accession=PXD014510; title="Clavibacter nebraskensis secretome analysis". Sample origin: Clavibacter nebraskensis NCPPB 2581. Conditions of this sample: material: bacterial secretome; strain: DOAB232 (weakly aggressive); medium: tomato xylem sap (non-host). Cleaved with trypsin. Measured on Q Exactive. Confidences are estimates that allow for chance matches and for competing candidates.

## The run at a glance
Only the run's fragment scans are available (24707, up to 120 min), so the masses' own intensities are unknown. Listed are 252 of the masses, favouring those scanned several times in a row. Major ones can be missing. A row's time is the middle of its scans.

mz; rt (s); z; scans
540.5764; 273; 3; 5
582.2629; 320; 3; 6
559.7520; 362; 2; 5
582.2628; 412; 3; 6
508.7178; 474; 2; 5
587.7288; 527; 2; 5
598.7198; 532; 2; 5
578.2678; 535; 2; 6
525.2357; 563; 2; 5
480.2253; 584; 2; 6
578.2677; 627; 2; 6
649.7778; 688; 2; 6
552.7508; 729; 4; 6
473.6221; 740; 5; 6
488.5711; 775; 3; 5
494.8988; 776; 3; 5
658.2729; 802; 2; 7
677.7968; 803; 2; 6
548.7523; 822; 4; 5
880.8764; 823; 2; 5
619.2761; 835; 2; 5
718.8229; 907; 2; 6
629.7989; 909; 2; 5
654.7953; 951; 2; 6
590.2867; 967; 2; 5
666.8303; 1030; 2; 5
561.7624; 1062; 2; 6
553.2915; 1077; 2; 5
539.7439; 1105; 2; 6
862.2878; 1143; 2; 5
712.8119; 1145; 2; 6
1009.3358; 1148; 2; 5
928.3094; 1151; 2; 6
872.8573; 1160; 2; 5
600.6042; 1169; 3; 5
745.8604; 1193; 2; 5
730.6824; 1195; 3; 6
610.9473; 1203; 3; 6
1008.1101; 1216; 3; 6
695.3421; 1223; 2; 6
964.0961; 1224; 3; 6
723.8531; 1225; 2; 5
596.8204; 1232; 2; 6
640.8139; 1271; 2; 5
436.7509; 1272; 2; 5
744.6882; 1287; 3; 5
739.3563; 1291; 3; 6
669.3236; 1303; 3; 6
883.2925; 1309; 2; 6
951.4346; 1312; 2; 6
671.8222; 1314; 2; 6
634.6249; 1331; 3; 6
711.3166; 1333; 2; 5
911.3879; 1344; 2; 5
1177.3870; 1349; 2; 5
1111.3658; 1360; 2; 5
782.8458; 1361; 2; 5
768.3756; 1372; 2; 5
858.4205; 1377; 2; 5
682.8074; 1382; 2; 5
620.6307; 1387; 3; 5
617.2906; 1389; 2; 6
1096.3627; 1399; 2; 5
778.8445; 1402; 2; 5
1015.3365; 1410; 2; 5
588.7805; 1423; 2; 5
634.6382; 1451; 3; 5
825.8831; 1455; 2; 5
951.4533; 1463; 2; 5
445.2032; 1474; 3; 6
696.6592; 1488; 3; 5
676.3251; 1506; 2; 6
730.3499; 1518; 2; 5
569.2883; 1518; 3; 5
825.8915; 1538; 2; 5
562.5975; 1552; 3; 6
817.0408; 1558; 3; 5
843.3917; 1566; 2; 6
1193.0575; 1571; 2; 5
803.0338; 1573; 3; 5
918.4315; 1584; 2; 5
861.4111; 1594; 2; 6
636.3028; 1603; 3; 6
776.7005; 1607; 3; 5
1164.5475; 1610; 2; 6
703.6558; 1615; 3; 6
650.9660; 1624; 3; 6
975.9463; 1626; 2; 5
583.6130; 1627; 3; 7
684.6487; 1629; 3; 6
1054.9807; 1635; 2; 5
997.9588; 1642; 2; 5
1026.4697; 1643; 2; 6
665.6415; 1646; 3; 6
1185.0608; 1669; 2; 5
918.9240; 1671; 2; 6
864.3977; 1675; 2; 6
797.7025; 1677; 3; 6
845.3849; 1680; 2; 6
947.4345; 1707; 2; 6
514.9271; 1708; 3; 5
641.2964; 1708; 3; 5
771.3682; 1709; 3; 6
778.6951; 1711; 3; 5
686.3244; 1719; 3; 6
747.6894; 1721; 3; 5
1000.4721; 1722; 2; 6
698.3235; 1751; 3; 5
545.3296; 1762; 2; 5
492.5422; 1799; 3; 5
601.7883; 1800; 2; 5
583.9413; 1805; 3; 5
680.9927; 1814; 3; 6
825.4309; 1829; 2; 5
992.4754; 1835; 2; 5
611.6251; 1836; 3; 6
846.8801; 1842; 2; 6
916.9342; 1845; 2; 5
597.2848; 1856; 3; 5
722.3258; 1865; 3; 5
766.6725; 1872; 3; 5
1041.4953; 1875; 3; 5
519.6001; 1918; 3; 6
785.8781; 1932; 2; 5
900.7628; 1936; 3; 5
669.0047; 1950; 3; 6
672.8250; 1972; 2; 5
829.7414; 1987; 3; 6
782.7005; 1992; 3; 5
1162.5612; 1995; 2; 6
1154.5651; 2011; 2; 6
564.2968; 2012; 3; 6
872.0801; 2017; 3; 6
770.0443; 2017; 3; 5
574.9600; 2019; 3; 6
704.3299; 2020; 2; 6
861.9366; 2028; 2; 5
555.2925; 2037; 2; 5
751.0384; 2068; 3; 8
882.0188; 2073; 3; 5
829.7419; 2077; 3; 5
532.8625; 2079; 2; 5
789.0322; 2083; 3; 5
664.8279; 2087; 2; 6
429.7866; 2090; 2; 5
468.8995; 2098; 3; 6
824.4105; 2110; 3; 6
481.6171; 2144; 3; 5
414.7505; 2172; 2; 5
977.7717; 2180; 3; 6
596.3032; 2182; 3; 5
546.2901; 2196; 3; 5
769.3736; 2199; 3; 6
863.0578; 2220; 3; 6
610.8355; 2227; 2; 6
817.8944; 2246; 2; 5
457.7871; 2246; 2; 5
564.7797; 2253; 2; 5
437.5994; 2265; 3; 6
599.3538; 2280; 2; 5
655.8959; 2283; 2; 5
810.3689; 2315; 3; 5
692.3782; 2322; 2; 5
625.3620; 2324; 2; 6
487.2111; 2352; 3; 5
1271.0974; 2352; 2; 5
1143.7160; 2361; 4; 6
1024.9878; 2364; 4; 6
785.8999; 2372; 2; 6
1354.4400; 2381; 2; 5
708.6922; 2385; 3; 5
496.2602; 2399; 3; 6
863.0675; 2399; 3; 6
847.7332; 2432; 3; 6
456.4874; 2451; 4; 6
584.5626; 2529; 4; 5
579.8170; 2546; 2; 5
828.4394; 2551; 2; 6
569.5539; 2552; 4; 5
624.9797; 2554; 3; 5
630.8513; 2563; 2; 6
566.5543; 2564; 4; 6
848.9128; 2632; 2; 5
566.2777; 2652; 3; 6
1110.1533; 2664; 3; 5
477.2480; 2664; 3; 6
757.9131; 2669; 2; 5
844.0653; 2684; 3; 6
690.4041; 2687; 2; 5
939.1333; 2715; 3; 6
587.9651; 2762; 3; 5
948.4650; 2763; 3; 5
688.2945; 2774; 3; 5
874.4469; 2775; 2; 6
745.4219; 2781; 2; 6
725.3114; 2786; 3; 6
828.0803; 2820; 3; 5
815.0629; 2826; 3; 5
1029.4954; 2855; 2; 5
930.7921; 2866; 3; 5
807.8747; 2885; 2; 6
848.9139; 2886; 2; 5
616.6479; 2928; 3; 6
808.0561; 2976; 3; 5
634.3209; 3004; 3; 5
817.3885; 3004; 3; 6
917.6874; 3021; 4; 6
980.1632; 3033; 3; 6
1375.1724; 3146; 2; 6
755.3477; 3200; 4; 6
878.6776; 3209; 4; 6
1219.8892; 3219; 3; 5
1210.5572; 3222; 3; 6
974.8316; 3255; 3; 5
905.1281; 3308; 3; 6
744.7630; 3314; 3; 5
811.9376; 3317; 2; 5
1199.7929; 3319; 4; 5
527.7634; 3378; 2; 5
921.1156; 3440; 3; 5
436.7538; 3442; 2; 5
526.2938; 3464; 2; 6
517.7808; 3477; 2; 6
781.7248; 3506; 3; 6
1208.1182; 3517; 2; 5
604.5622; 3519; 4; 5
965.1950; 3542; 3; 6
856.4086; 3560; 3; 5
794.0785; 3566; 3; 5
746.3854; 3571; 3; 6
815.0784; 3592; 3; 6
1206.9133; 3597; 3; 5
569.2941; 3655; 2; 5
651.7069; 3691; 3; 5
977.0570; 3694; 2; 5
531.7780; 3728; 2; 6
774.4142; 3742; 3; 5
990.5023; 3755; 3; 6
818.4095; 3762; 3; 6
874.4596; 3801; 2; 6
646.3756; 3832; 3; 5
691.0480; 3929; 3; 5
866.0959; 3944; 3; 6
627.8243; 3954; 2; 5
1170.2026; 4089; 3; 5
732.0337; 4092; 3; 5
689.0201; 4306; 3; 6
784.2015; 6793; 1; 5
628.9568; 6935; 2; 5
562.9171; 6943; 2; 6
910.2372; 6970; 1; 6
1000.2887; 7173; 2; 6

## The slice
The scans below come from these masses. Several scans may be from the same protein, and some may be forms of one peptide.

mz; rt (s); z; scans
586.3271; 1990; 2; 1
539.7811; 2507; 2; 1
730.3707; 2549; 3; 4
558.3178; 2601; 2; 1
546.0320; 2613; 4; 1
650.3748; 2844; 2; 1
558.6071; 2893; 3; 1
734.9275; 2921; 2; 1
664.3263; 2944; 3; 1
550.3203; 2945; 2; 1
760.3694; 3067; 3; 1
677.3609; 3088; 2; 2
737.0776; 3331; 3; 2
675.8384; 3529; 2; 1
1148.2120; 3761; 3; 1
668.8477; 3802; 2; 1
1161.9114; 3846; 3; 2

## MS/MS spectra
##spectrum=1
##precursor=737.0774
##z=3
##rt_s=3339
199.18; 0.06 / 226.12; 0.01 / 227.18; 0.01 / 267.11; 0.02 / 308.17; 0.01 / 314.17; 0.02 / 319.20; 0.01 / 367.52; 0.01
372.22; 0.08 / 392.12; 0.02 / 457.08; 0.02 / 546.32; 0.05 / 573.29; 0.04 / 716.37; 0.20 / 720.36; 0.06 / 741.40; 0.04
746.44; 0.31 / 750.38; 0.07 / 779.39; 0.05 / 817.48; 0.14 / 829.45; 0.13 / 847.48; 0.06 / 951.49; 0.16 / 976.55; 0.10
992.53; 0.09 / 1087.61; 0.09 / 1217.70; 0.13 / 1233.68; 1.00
Peak annotations: 319.20 = y3; 546.32 = y5; 746.44 = y7; 817.48 = y8; 1233.68 = y12; 227.18 = b2; 976.55 = b9; 741.40 = y14-H2O++; 199.18 = a2; 267.11 = int(HE); 308.17 = int(AVH); 314.17 = int(LAE)
Proposed peptide: ILAELAVHEPATFASLVQTAK
Assignment confidence: fairly confident, 90%
Also possible: none close
Source protein: Large ribosomal subunit protein bL20 (rplT, A0AAI9EKU4)

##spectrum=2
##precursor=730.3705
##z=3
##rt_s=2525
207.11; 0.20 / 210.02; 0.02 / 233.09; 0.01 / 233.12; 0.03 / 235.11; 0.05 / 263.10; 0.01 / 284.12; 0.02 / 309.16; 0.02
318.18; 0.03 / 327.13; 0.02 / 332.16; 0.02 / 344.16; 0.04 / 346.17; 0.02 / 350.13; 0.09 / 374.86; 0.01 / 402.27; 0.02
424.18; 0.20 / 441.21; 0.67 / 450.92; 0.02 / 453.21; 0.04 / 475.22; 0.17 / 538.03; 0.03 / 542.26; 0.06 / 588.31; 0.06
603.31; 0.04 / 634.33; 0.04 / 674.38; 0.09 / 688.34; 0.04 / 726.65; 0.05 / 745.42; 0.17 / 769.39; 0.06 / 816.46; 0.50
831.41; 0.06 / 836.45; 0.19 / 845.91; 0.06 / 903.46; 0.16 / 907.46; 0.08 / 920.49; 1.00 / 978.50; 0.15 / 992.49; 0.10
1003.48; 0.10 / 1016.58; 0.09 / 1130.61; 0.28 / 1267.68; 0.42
Peak annotations: 402.27 = y4; 674.38 = y7; 745.42 = y8; 816.46 = y9; 1016.58 = y11; 1130.61 = y12; 1267.68 = y13; 634.33 = y13++; 836.45 = y16++; 920.49 = y18++; 235.11 = b2; 350.13 = b3; 207.11 = a2; 263.10 = int(FD); 284.12 = int(DPA); 332.16 = int(PAY); 344.16 = int(ANGT)
Proposed peptide: SFDPAYLQHNTVAANGTAALK
Assignment confidence: confident, 99%
Also possible: none close
Source protein: SnoaL-like domain-containing protein (CMN_00058, A0AAI8ZEZ0)

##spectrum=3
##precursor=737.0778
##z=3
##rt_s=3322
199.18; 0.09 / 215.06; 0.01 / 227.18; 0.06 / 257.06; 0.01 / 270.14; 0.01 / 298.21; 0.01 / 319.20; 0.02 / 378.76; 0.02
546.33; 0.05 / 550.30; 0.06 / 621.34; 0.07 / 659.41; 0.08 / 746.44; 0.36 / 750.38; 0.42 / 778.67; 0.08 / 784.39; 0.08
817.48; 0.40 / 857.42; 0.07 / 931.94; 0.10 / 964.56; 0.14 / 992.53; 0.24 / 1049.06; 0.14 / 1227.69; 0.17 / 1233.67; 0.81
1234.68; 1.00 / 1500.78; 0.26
The same precursor as scan 1 and at about the same time. The peaks in common include that scan's b2, y3, y5, y7, y8 and y12.
Peak annotations: 319.20 = y3; 546.33 = y5; 659.41 = y6; 746.44 = y7; 817.48 = y8; 964.56 = y9; 1233.67 = y12; 750.38 = y14++; 227.18 = b2; 298.21 = b3; 1227.69 = b12-H2O; 199.18 = a2; 270.14 = int(PAT); 1234.68 = y12 M+1
Proposed peptide: ILAELAVHEPATFASLVQTAK
Assignment confidence: confident, 99%
Also possible: none close
Source protein: Large ribosomal subunit protein bL20 (rplT, A0AAI9EKU4)

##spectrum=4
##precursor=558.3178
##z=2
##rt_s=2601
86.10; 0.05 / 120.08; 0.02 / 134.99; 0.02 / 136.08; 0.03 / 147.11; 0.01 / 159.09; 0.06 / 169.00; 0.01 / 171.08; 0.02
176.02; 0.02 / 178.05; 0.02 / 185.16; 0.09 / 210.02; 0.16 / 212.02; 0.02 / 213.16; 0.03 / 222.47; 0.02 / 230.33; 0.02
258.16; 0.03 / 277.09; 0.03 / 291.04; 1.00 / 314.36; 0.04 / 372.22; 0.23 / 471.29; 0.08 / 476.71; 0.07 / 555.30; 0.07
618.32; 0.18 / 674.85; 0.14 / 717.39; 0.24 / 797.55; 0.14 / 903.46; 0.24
Peak annotations: 147.11 = y1; 372.22 = y4; 471.29 = y5; 618.32 = y6; 717.39 = y7; 903.46 = y8; 213.16 = b2; 185.16 = a2; 86.10 = Imm-L/I; 159.09 = Imm-W
Proposed peptide: LVWVM(ox)VPAGK
Assignment confidence: confident, 99%
Also possible: none close
Source protein: Gnd protein (gnd, A0AAI9EHI8)

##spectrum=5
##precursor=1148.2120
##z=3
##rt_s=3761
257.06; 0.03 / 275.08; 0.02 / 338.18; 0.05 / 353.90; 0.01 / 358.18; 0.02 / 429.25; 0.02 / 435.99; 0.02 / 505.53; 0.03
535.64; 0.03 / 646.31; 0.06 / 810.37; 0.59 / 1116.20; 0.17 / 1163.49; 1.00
Peak annotations: 338.18 = y2; 1163.49 = y10; 810.37 = y14++; 358.18 = int(PPY)
Proposed peptide: FGLPAYTNVQYPFPVEPPYVPDENPTGDYR
Assignment confidence: tentative, 60%
Also possible: none close
Source protein: Beta-galactosidase (lacZ, A0AAI9EJP6), if the peptide is right

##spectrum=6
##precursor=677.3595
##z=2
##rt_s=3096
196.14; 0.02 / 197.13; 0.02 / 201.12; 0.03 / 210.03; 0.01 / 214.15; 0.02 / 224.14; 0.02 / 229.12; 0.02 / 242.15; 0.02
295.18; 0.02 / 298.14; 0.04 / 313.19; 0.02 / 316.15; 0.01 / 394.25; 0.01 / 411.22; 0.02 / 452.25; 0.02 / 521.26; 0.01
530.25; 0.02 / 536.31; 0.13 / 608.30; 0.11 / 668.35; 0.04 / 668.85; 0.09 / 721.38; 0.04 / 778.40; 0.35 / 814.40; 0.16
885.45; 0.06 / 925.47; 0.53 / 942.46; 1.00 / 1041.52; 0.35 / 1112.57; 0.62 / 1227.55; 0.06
Peak annotations: 536.31 = y4; 814.40 = y6; 885.45 = y7; 942.46 = y8; 1041.52 = y9; 1112.57 = y10; 242.15 = b2; 313.19 = b3; 224.14 = b2-H2O; 295.18 = b3-H2O; 394.25 = b4-H2O; 452.25 = b5-NH3; 214.15 = a2; 668.35 = precursor-H2O++; 668.85 = precursor-NH3++
Proposed peptide: QLAVGAYDTLFR
Assignment confidence: confident, 99%
Also possible: none close
Source protein: SnoaL-like domain-containing protein (CMN_00058, A0AAI8ZEZ0)

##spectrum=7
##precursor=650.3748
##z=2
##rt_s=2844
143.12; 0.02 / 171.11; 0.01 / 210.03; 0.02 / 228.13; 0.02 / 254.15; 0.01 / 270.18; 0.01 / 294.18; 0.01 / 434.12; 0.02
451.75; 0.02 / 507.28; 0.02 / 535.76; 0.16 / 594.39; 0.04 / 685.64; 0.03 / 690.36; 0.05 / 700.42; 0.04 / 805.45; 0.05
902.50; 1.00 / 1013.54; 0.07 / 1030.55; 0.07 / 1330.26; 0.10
Peak annotations: 805.45 = y7; 902.50 = y8; 451.75 = y8++; 1030.55 = y9; 171.11 = b2; 270.18 = b3; 1013.54 = y9-NH3; 507.28 = y9-NH3++; 143.12 = a2; 228.13 = int(VQ)
Proposed peptide: AVVQPIAFGLER
Assignment confidence: fairly confident, 90%
Also possible: none close
Source protein: Beta-galactosidase (lacZ, A0AAI9EJP6)

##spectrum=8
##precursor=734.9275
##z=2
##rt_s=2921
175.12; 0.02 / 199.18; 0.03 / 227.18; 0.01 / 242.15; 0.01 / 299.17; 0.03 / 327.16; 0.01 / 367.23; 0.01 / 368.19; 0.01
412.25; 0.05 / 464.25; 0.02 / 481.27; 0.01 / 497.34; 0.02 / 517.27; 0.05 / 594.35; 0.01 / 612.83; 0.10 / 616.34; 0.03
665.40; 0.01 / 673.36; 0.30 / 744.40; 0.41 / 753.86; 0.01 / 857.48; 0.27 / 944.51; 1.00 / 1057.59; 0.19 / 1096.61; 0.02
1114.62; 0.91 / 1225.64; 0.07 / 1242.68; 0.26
Peak annotations: 175.12 = y1; 517.27 = y4; 616.34 = y5; 673.36 = y6; 744.40 = y7; 857.48 = y8; 944.51 = y9; 1057.59 = y10; 1114.62 = y11; 1242.68 = y12; 227.18 = b2; 412.25 = b4; 464.25 = y9-NH3++; 1096.61 = y11-H2O; 612.83 = y12-H2O++; 594.35 = b6-H2O; 199.18 = a2; 242.15 = int(IQ); 299.17 = int(IQG)
Proposed peptide: LIQGLSLAGVQVDR
Assignment confidence: confident, 99%
Also possible: none close
Source protein: Large ribosomal subunit protein bL20 (rplT, A0AAI9EKU4)

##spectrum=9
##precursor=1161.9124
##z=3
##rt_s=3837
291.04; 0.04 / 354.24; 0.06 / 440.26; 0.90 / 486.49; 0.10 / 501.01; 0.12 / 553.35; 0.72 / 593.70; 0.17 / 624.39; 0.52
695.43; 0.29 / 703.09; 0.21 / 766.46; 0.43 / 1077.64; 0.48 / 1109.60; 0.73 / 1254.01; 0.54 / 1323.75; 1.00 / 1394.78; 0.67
Peak annotations: 440.26 = y4; 553.35 = y5; 624.39 = y6; 695.43 = y7; 766.46 = y8; 1109.60 = y11; 1323.75 = y13; 1394.78 = y14
Proposed peptide: LEANGIEVTGYDTNPDVSDVATLDDLAAALPAPR
Assignment confidence: tentative, 60%
Also possible: none close
Source protein: Gnd protein (gnd, A0AAI9EHI8), if the peptide is right

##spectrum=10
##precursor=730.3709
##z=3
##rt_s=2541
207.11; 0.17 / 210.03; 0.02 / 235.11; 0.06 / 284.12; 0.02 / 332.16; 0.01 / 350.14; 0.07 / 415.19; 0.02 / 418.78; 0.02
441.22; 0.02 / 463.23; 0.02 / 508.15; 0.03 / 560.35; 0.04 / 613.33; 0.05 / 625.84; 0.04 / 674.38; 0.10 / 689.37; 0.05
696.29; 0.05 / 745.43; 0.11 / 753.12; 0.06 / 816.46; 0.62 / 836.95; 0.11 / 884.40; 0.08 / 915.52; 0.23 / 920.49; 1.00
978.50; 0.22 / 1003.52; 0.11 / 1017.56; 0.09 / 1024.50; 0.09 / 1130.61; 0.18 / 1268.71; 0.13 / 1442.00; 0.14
Same precursor as scan 2 and at about the same time. Recurring here: scan 2's b2, b3, y7, y8, y9, y12 and y18++.
Peak annotations: 560.35 = y6; 674.38 = y7; 745.43 = y8; 816.46 = y9; 915.52 = y10; 1130.61 = y12; 920.49 = y18++; 235.11 = b2; 350.14 = b3; 625.84 = y13-NH3++; 689.37 = y14-H2O++; 207.11 = a2; 284.12 = int(DPA); 332.16 = int(PAY)
Proposed peptide: SFDPAYLQHNTVAANGTAALK
Assignment confidence: fairly confident, 90%
Also possible: none close
Source protein: SnoaL-like domain-containing protein (CMN_00058, A0AAI8ZEZ0)

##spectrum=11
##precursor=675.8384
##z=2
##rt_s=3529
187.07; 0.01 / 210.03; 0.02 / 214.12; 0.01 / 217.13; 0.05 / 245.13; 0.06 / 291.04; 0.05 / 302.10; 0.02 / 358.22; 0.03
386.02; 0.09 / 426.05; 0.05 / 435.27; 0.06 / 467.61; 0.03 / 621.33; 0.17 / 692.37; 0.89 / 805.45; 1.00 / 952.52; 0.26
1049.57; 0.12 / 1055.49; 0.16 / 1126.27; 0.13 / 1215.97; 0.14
Peak annotations: 435.27 = y3; 621.33 = y5; 692.37 = y6; 805.45 = y7; 952.52 = y8; 1049.57 = y9; 187.07 = b2; 302.10 = b3; 217.13 = int(PF-CO); 245.13 = int(PF)
Proposed peptide: ADDPFLAADIFR
Assignment confidence: confident, 99%
Also possible: none close
Source protein: SnoaL-like domain-containing protein (CMN_00058, A0AAI8ZEZ0)

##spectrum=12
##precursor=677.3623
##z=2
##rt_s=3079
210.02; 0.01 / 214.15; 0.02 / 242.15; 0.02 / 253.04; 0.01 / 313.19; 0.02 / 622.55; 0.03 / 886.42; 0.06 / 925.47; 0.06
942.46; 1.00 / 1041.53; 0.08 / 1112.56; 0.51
The same precursor as scan 6 and at about the same time. Recurring here: that scan's b2, b3, y8, y9 and y10.
Peak annotations: 942.46 = y8; 1041.53 = y9; 1112.56 = y10; 242.15 = b2; 313.19 = b3; 214.15 = a2
Proposed peptide: QLAVGAYDTLFR
Assignment confidence: fairly confident, 90%
Also possible: none close
Source protein: SnoaL-like domain-containing protein (CMN_00058, A0AAI8ZEZ0)

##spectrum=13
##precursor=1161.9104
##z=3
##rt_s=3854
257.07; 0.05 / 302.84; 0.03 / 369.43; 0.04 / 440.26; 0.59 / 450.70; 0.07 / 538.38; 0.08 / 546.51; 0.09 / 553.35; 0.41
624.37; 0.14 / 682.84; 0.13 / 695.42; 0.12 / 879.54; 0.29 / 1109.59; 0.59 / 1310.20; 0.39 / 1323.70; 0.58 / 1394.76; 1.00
Peak annotations: 440.26 = y4; 553.35 = y5; 624.37 = y6; 695.42 = y7; 879.54 = y9; 1109.59 = y11; 1323.70 = y13; 1394.76 = y14
Proposed peptide: LEANGIEVTGYDTNPDVSDVATLDDLAAALPAPR
Assignment confidence: tentative, 60%
Also possible: none close
Source protein: Gnd protein (gnd, A0AAI9EHI8), if the peptide is right

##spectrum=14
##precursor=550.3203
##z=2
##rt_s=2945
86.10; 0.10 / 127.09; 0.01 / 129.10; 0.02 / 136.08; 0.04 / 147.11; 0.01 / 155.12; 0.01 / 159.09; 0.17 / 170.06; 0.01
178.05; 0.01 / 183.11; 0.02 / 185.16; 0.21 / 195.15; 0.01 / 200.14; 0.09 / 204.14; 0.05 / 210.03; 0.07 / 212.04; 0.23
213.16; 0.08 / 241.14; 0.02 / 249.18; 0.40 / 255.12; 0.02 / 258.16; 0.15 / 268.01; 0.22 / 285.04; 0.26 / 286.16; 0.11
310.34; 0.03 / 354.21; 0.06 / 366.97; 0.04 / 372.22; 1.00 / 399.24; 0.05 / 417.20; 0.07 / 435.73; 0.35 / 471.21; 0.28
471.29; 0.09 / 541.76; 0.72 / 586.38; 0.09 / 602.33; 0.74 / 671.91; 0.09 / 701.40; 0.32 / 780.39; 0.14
Against scan 4, this peptide measures about 16.00 Da lighter. Shared peaks include scan 4's b2, y1, y4 and y5. Shifted by that mass: that scan's y6 to 602.33, y7 to 701.40.
Peak annotations: 147.11 = y1; 204.14 = y2; 372.22 = y4; 471.29 = y5; 602.33 = y6; 701.40 = y7; 213.16 = b2; 399.24 = b3; 129.10 = y1-H2O; 354.21 = y4-H2O; 435.73 = y8-NH3++; 195.15 = b2-H2O; 185.16 = a2; 258.16 = int(VW-CO); 286.16 = int(VW); 417.20 = int(WVM); 86.10 = Imm-L/I; 159.09 = Imm-W
Proposed peptide: LVWVMVPAGK
Assignment confidence: confident, 99%
Also possible: none close
Source protein: Gnd protein (gnd, A0AAI9EHI8)

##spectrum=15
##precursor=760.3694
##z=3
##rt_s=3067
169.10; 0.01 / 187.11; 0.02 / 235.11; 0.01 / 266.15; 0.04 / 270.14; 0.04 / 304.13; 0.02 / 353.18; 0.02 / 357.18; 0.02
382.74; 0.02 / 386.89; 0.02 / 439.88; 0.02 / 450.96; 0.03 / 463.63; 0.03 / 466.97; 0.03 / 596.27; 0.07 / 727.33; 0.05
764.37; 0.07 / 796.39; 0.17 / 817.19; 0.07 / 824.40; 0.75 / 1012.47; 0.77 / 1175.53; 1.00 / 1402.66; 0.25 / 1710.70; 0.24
Peak annotations: 727.33 = y6; 824.40 = y7; 1012.47 = y9; 1175.53 = y10; 1402.66 = y13; 235.11 = b2; 304.13 = b3-H2O; 357.18 = int(DLGA)
Proposed peptide: FSSLVDDLGAVYSTPQETGHR
Assignment confidence: fairly confident, 90%
Also possible: none close
Source protein: Beta-galactosidase (lacZ, A0AAI9EJP6)

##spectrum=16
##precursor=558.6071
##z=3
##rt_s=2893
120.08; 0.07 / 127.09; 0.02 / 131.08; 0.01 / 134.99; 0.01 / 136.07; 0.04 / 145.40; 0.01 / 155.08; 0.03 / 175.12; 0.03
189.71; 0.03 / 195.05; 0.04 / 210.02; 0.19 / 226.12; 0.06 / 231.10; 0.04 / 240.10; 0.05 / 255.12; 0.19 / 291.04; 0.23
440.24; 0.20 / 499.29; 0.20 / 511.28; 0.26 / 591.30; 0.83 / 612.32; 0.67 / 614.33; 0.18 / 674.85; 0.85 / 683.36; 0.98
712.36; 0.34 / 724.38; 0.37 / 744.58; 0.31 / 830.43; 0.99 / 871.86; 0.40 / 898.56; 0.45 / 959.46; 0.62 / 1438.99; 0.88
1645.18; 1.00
Peak annotations: 175.12 = y1; 440.24 = y3; 511.28 = y4; 612.32 = y5; 683.36 = y6; 830.43 = y7; 959.46 = y8; 226.12 = b3; 120.08 = Imm-F
Proposed peptide: AGPGGFLDEFATAHQR
Assignment confidence: confident, 99%
Also possible: none close
Source protein: SnoaL-like domain-containing protein (CMN_00058, A0AAI8ZEZ0)

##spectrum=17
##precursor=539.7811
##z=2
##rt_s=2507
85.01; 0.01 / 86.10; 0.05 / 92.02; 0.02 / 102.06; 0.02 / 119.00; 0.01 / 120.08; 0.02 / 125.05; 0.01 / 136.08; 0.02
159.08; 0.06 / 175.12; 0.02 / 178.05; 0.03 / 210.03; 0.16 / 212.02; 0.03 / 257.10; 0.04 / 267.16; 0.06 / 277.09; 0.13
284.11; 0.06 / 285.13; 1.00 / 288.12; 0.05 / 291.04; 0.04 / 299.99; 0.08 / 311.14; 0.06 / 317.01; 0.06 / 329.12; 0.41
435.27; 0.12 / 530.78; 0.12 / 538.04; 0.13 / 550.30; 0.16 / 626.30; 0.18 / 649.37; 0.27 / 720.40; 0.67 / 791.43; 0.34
Peak annotations: 175.12 = y1; 435.27 = y3; 550.30 = y4; 649.37 = y5; 720.40 = y6; 791.43 = y7; 159.08 = b2; 288.12 = b3; 530.78 = precursor-H2O++; 86.10 = Imm-L/I; 102.06 = Imm-E; 120.08 = Imm-F
Proposed peptide: TGEAAVDLFR
Assignment confidence: confident, 99%
Also possible: none close
Source protein: SnoaL-like domain-containing protein (CMN_00058, A0AAI8ZEZ0)

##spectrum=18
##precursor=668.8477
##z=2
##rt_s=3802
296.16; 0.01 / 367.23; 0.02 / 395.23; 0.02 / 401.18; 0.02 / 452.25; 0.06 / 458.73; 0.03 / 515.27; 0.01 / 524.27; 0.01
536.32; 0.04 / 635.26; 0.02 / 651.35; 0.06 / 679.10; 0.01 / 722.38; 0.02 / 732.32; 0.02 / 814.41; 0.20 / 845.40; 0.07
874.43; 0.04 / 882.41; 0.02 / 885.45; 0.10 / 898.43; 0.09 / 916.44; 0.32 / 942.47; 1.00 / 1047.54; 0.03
Compared with scan 6, this peptide measures about 17.02 Da lighter. The peaks in common include scan 6's y4, y6, y7 and y8. Shifted by that mass: scan 6's b3 to 296.16.
Peak annotations: 536.32 = y4; 651.35 = y5; 814.41 = y6; 885.45 = y7; 942.47 = y8; 296.16 = b3; 395.23 = b4; 452.25 = b5; 367.23 = a4
Proposed peptide: (pyro)-QLAVGAYDTLFR
Assignment confidence: confident, 99%
Also possible: none close
Source protein: SnoaL-like domain-containing protein (CMN_00058, A0AAI8ZEZ0)

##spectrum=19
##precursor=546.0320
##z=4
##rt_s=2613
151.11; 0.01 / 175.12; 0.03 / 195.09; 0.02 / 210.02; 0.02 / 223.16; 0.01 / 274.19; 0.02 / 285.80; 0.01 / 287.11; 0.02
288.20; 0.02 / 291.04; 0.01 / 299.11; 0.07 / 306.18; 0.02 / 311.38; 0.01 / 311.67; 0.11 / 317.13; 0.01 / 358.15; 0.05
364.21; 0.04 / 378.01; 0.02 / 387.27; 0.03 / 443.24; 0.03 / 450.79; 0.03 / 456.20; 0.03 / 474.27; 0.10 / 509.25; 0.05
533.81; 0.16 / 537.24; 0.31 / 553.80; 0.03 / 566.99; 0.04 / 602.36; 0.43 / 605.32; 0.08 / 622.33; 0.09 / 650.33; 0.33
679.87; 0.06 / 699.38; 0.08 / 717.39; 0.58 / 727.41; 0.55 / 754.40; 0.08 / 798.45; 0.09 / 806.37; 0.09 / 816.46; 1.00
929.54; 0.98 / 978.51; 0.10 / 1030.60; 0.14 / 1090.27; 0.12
Peak annotations: 175.12 = y1; 274.19 = y2; 387.27 = y3; 602.36 = y6; 717.39 = y7; 816.46 = y8; 929.54 = y9; 533.81 = y10++; 537.24 = b6; 650.33 = b7; 699.38 = y7-H2O; 798.45 = y8-H2O; 553.80 = y11-NH3++; 509.25 = a6; 622.33 = a7; 195.09 = int(HG); 358.15 = int(YGH)
Proposed peptide: IDHGGGISSAYGHIVDGGTLVR
Assignment confidence: fairly confident, 90%
Also possible: none close
Source protein: Secreted metalloprotease (CMN_00799, A0AAI9EJT3)

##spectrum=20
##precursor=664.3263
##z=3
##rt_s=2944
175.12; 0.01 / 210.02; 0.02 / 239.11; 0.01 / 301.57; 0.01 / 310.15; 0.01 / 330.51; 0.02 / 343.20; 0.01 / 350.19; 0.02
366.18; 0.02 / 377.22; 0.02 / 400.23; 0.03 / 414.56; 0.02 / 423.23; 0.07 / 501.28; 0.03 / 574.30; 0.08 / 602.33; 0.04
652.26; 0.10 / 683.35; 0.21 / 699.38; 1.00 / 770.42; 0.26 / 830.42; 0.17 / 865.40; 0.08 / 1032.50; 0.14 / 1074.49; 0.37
Peak annotations: 175.12 = y1; 400.23 = y4; 501.28 = y5; 602.33 = y6; 699.38 = y7; 350.19 = y7++; 770.42 = y8; 1032.50 = y10; 239.11 = b2; 310.15 = b3; 423.23 = b4; 683.35 = b6; 830.42 = b7; 1074.49 = b9; 652.26 = int(PYFED)
Proposed peptide: THALPYFEDFAPTTGPAR
Assignment confidence: confident, 99%
Also possible: none close
Source protein: Beta-galactosidase (lacZ, A0AAI9EJP6)

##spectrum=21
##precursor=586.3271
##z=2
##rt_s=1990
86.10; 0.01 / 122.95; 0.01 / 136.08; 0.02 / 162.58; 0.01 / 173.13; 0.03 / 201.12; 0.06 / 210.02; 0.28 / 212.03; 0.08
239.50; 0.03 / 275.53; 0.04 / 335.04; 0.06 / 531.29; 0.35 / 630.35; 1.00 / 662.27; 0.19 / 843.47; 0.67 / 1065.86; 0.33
Peak annotations: 531.29 = y5; 630.35 = y6; 843.47 = y8; 201.12 = b2; 173.13 = a2; 86.10 = Imm-L/I
Proposed peptide: VTQNVVGDLAR
Assignment confidence: fairly confident, 90%
Also possible: none close
Source protein: Gnd protein (gnd, A0AAI9EHI8)

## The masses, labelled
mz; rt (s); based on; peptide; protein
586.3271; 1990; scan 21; VTQNVVGDLAR; gnd
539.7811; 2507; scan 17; TGEAAVDLFR; SnoaL-like domain-containing protein (A0AAI8ZEZ0)
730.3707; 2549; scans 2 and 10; SFDPAYLQHNTVAANGTAALK; SnoaL-like domain-containing protein (A0AAI8ZEZ0)
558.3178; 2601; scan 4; LVWVM(ox)VPAGK; gnd
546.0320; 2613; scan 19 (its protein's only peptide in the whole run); IDHGGGISSAYGHIVDGGTLVR; Secreted metalloprotease (A0AAI9EJT3) (rests on one peptide)
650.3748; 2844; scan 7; AVVQPIAFGLER; lacZ
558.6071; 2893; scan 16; AGPGGFLDEFATAHQR; SnoaL-like domain-containing protein (A0AAI8ZEZ0)
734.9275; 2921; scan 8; LIQGLSLAGVQVDR; rplT
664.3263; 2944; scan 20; THALPYFEDFAPTTGPAR; lacZ
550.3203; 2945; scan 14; LVWVMVPAGK; gnd
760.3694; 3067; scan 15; FSSLVDDLGAVYSTPQETGHR; lacZ
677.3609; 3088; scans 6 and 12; QLAVGAYDTLFR; SnoaL-like domain-containing protein (A0AAI8ZEZ0)
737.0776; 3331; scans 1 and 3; ILAELAVHEPATFASLVQTAK; rplT
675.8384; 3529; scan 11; ADDPFLAADIFR; SnoaL-like domain-containing protein (A0AAI8ZEZ0)
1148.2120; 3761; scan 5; FGLPAYTNVQYPFPVEPPYVPDENPTGDYR (uncertain); lacZ, if the peptide is right
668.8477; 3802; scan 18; (pyro)-QLAVGAYDTLFR; SnoaL-like domain-containing protein (A0AAI8ZEZ0)
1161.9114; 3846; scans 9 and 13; LEANGIEVTGYDTNPDVSDVATLDDLAAALPAPR (uncertain); gnd, if the peptide is right

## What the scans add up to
- Scans 1, 3 and 8: 2 peptides of Large ribosomal subunit protein bL20 (rplT, A0AAI9EKU4). These scans cover residues 79-92 and 94-114 of its 130 residues.
- Scans 2, 6, 10, 11, 12, 16, 17 and 18: 5 peptides of SnoaL-like domain-containing protein (CMN_00058, A0AAI8ZEZ0). These scans cover residues 110-125, 158-167, 220-231, 241-261 and 296-307 of its 323 residues.
- Scans 4, 14 and 21: 2 peptides of Gnd protein (gnd, A0AAI9EHI8). These scans cover residues 53-73 of its 295 residues. Scans 9 and 13 may belong here too.
- Scans 7, 15 and 20: 3 peptides of Beta-galactosidase (lacZ, A0AAI9EJP6). These scans cover residues 2-19, 589-600 and 905-925 of its 1022 residues. Scan 5 may belong here too.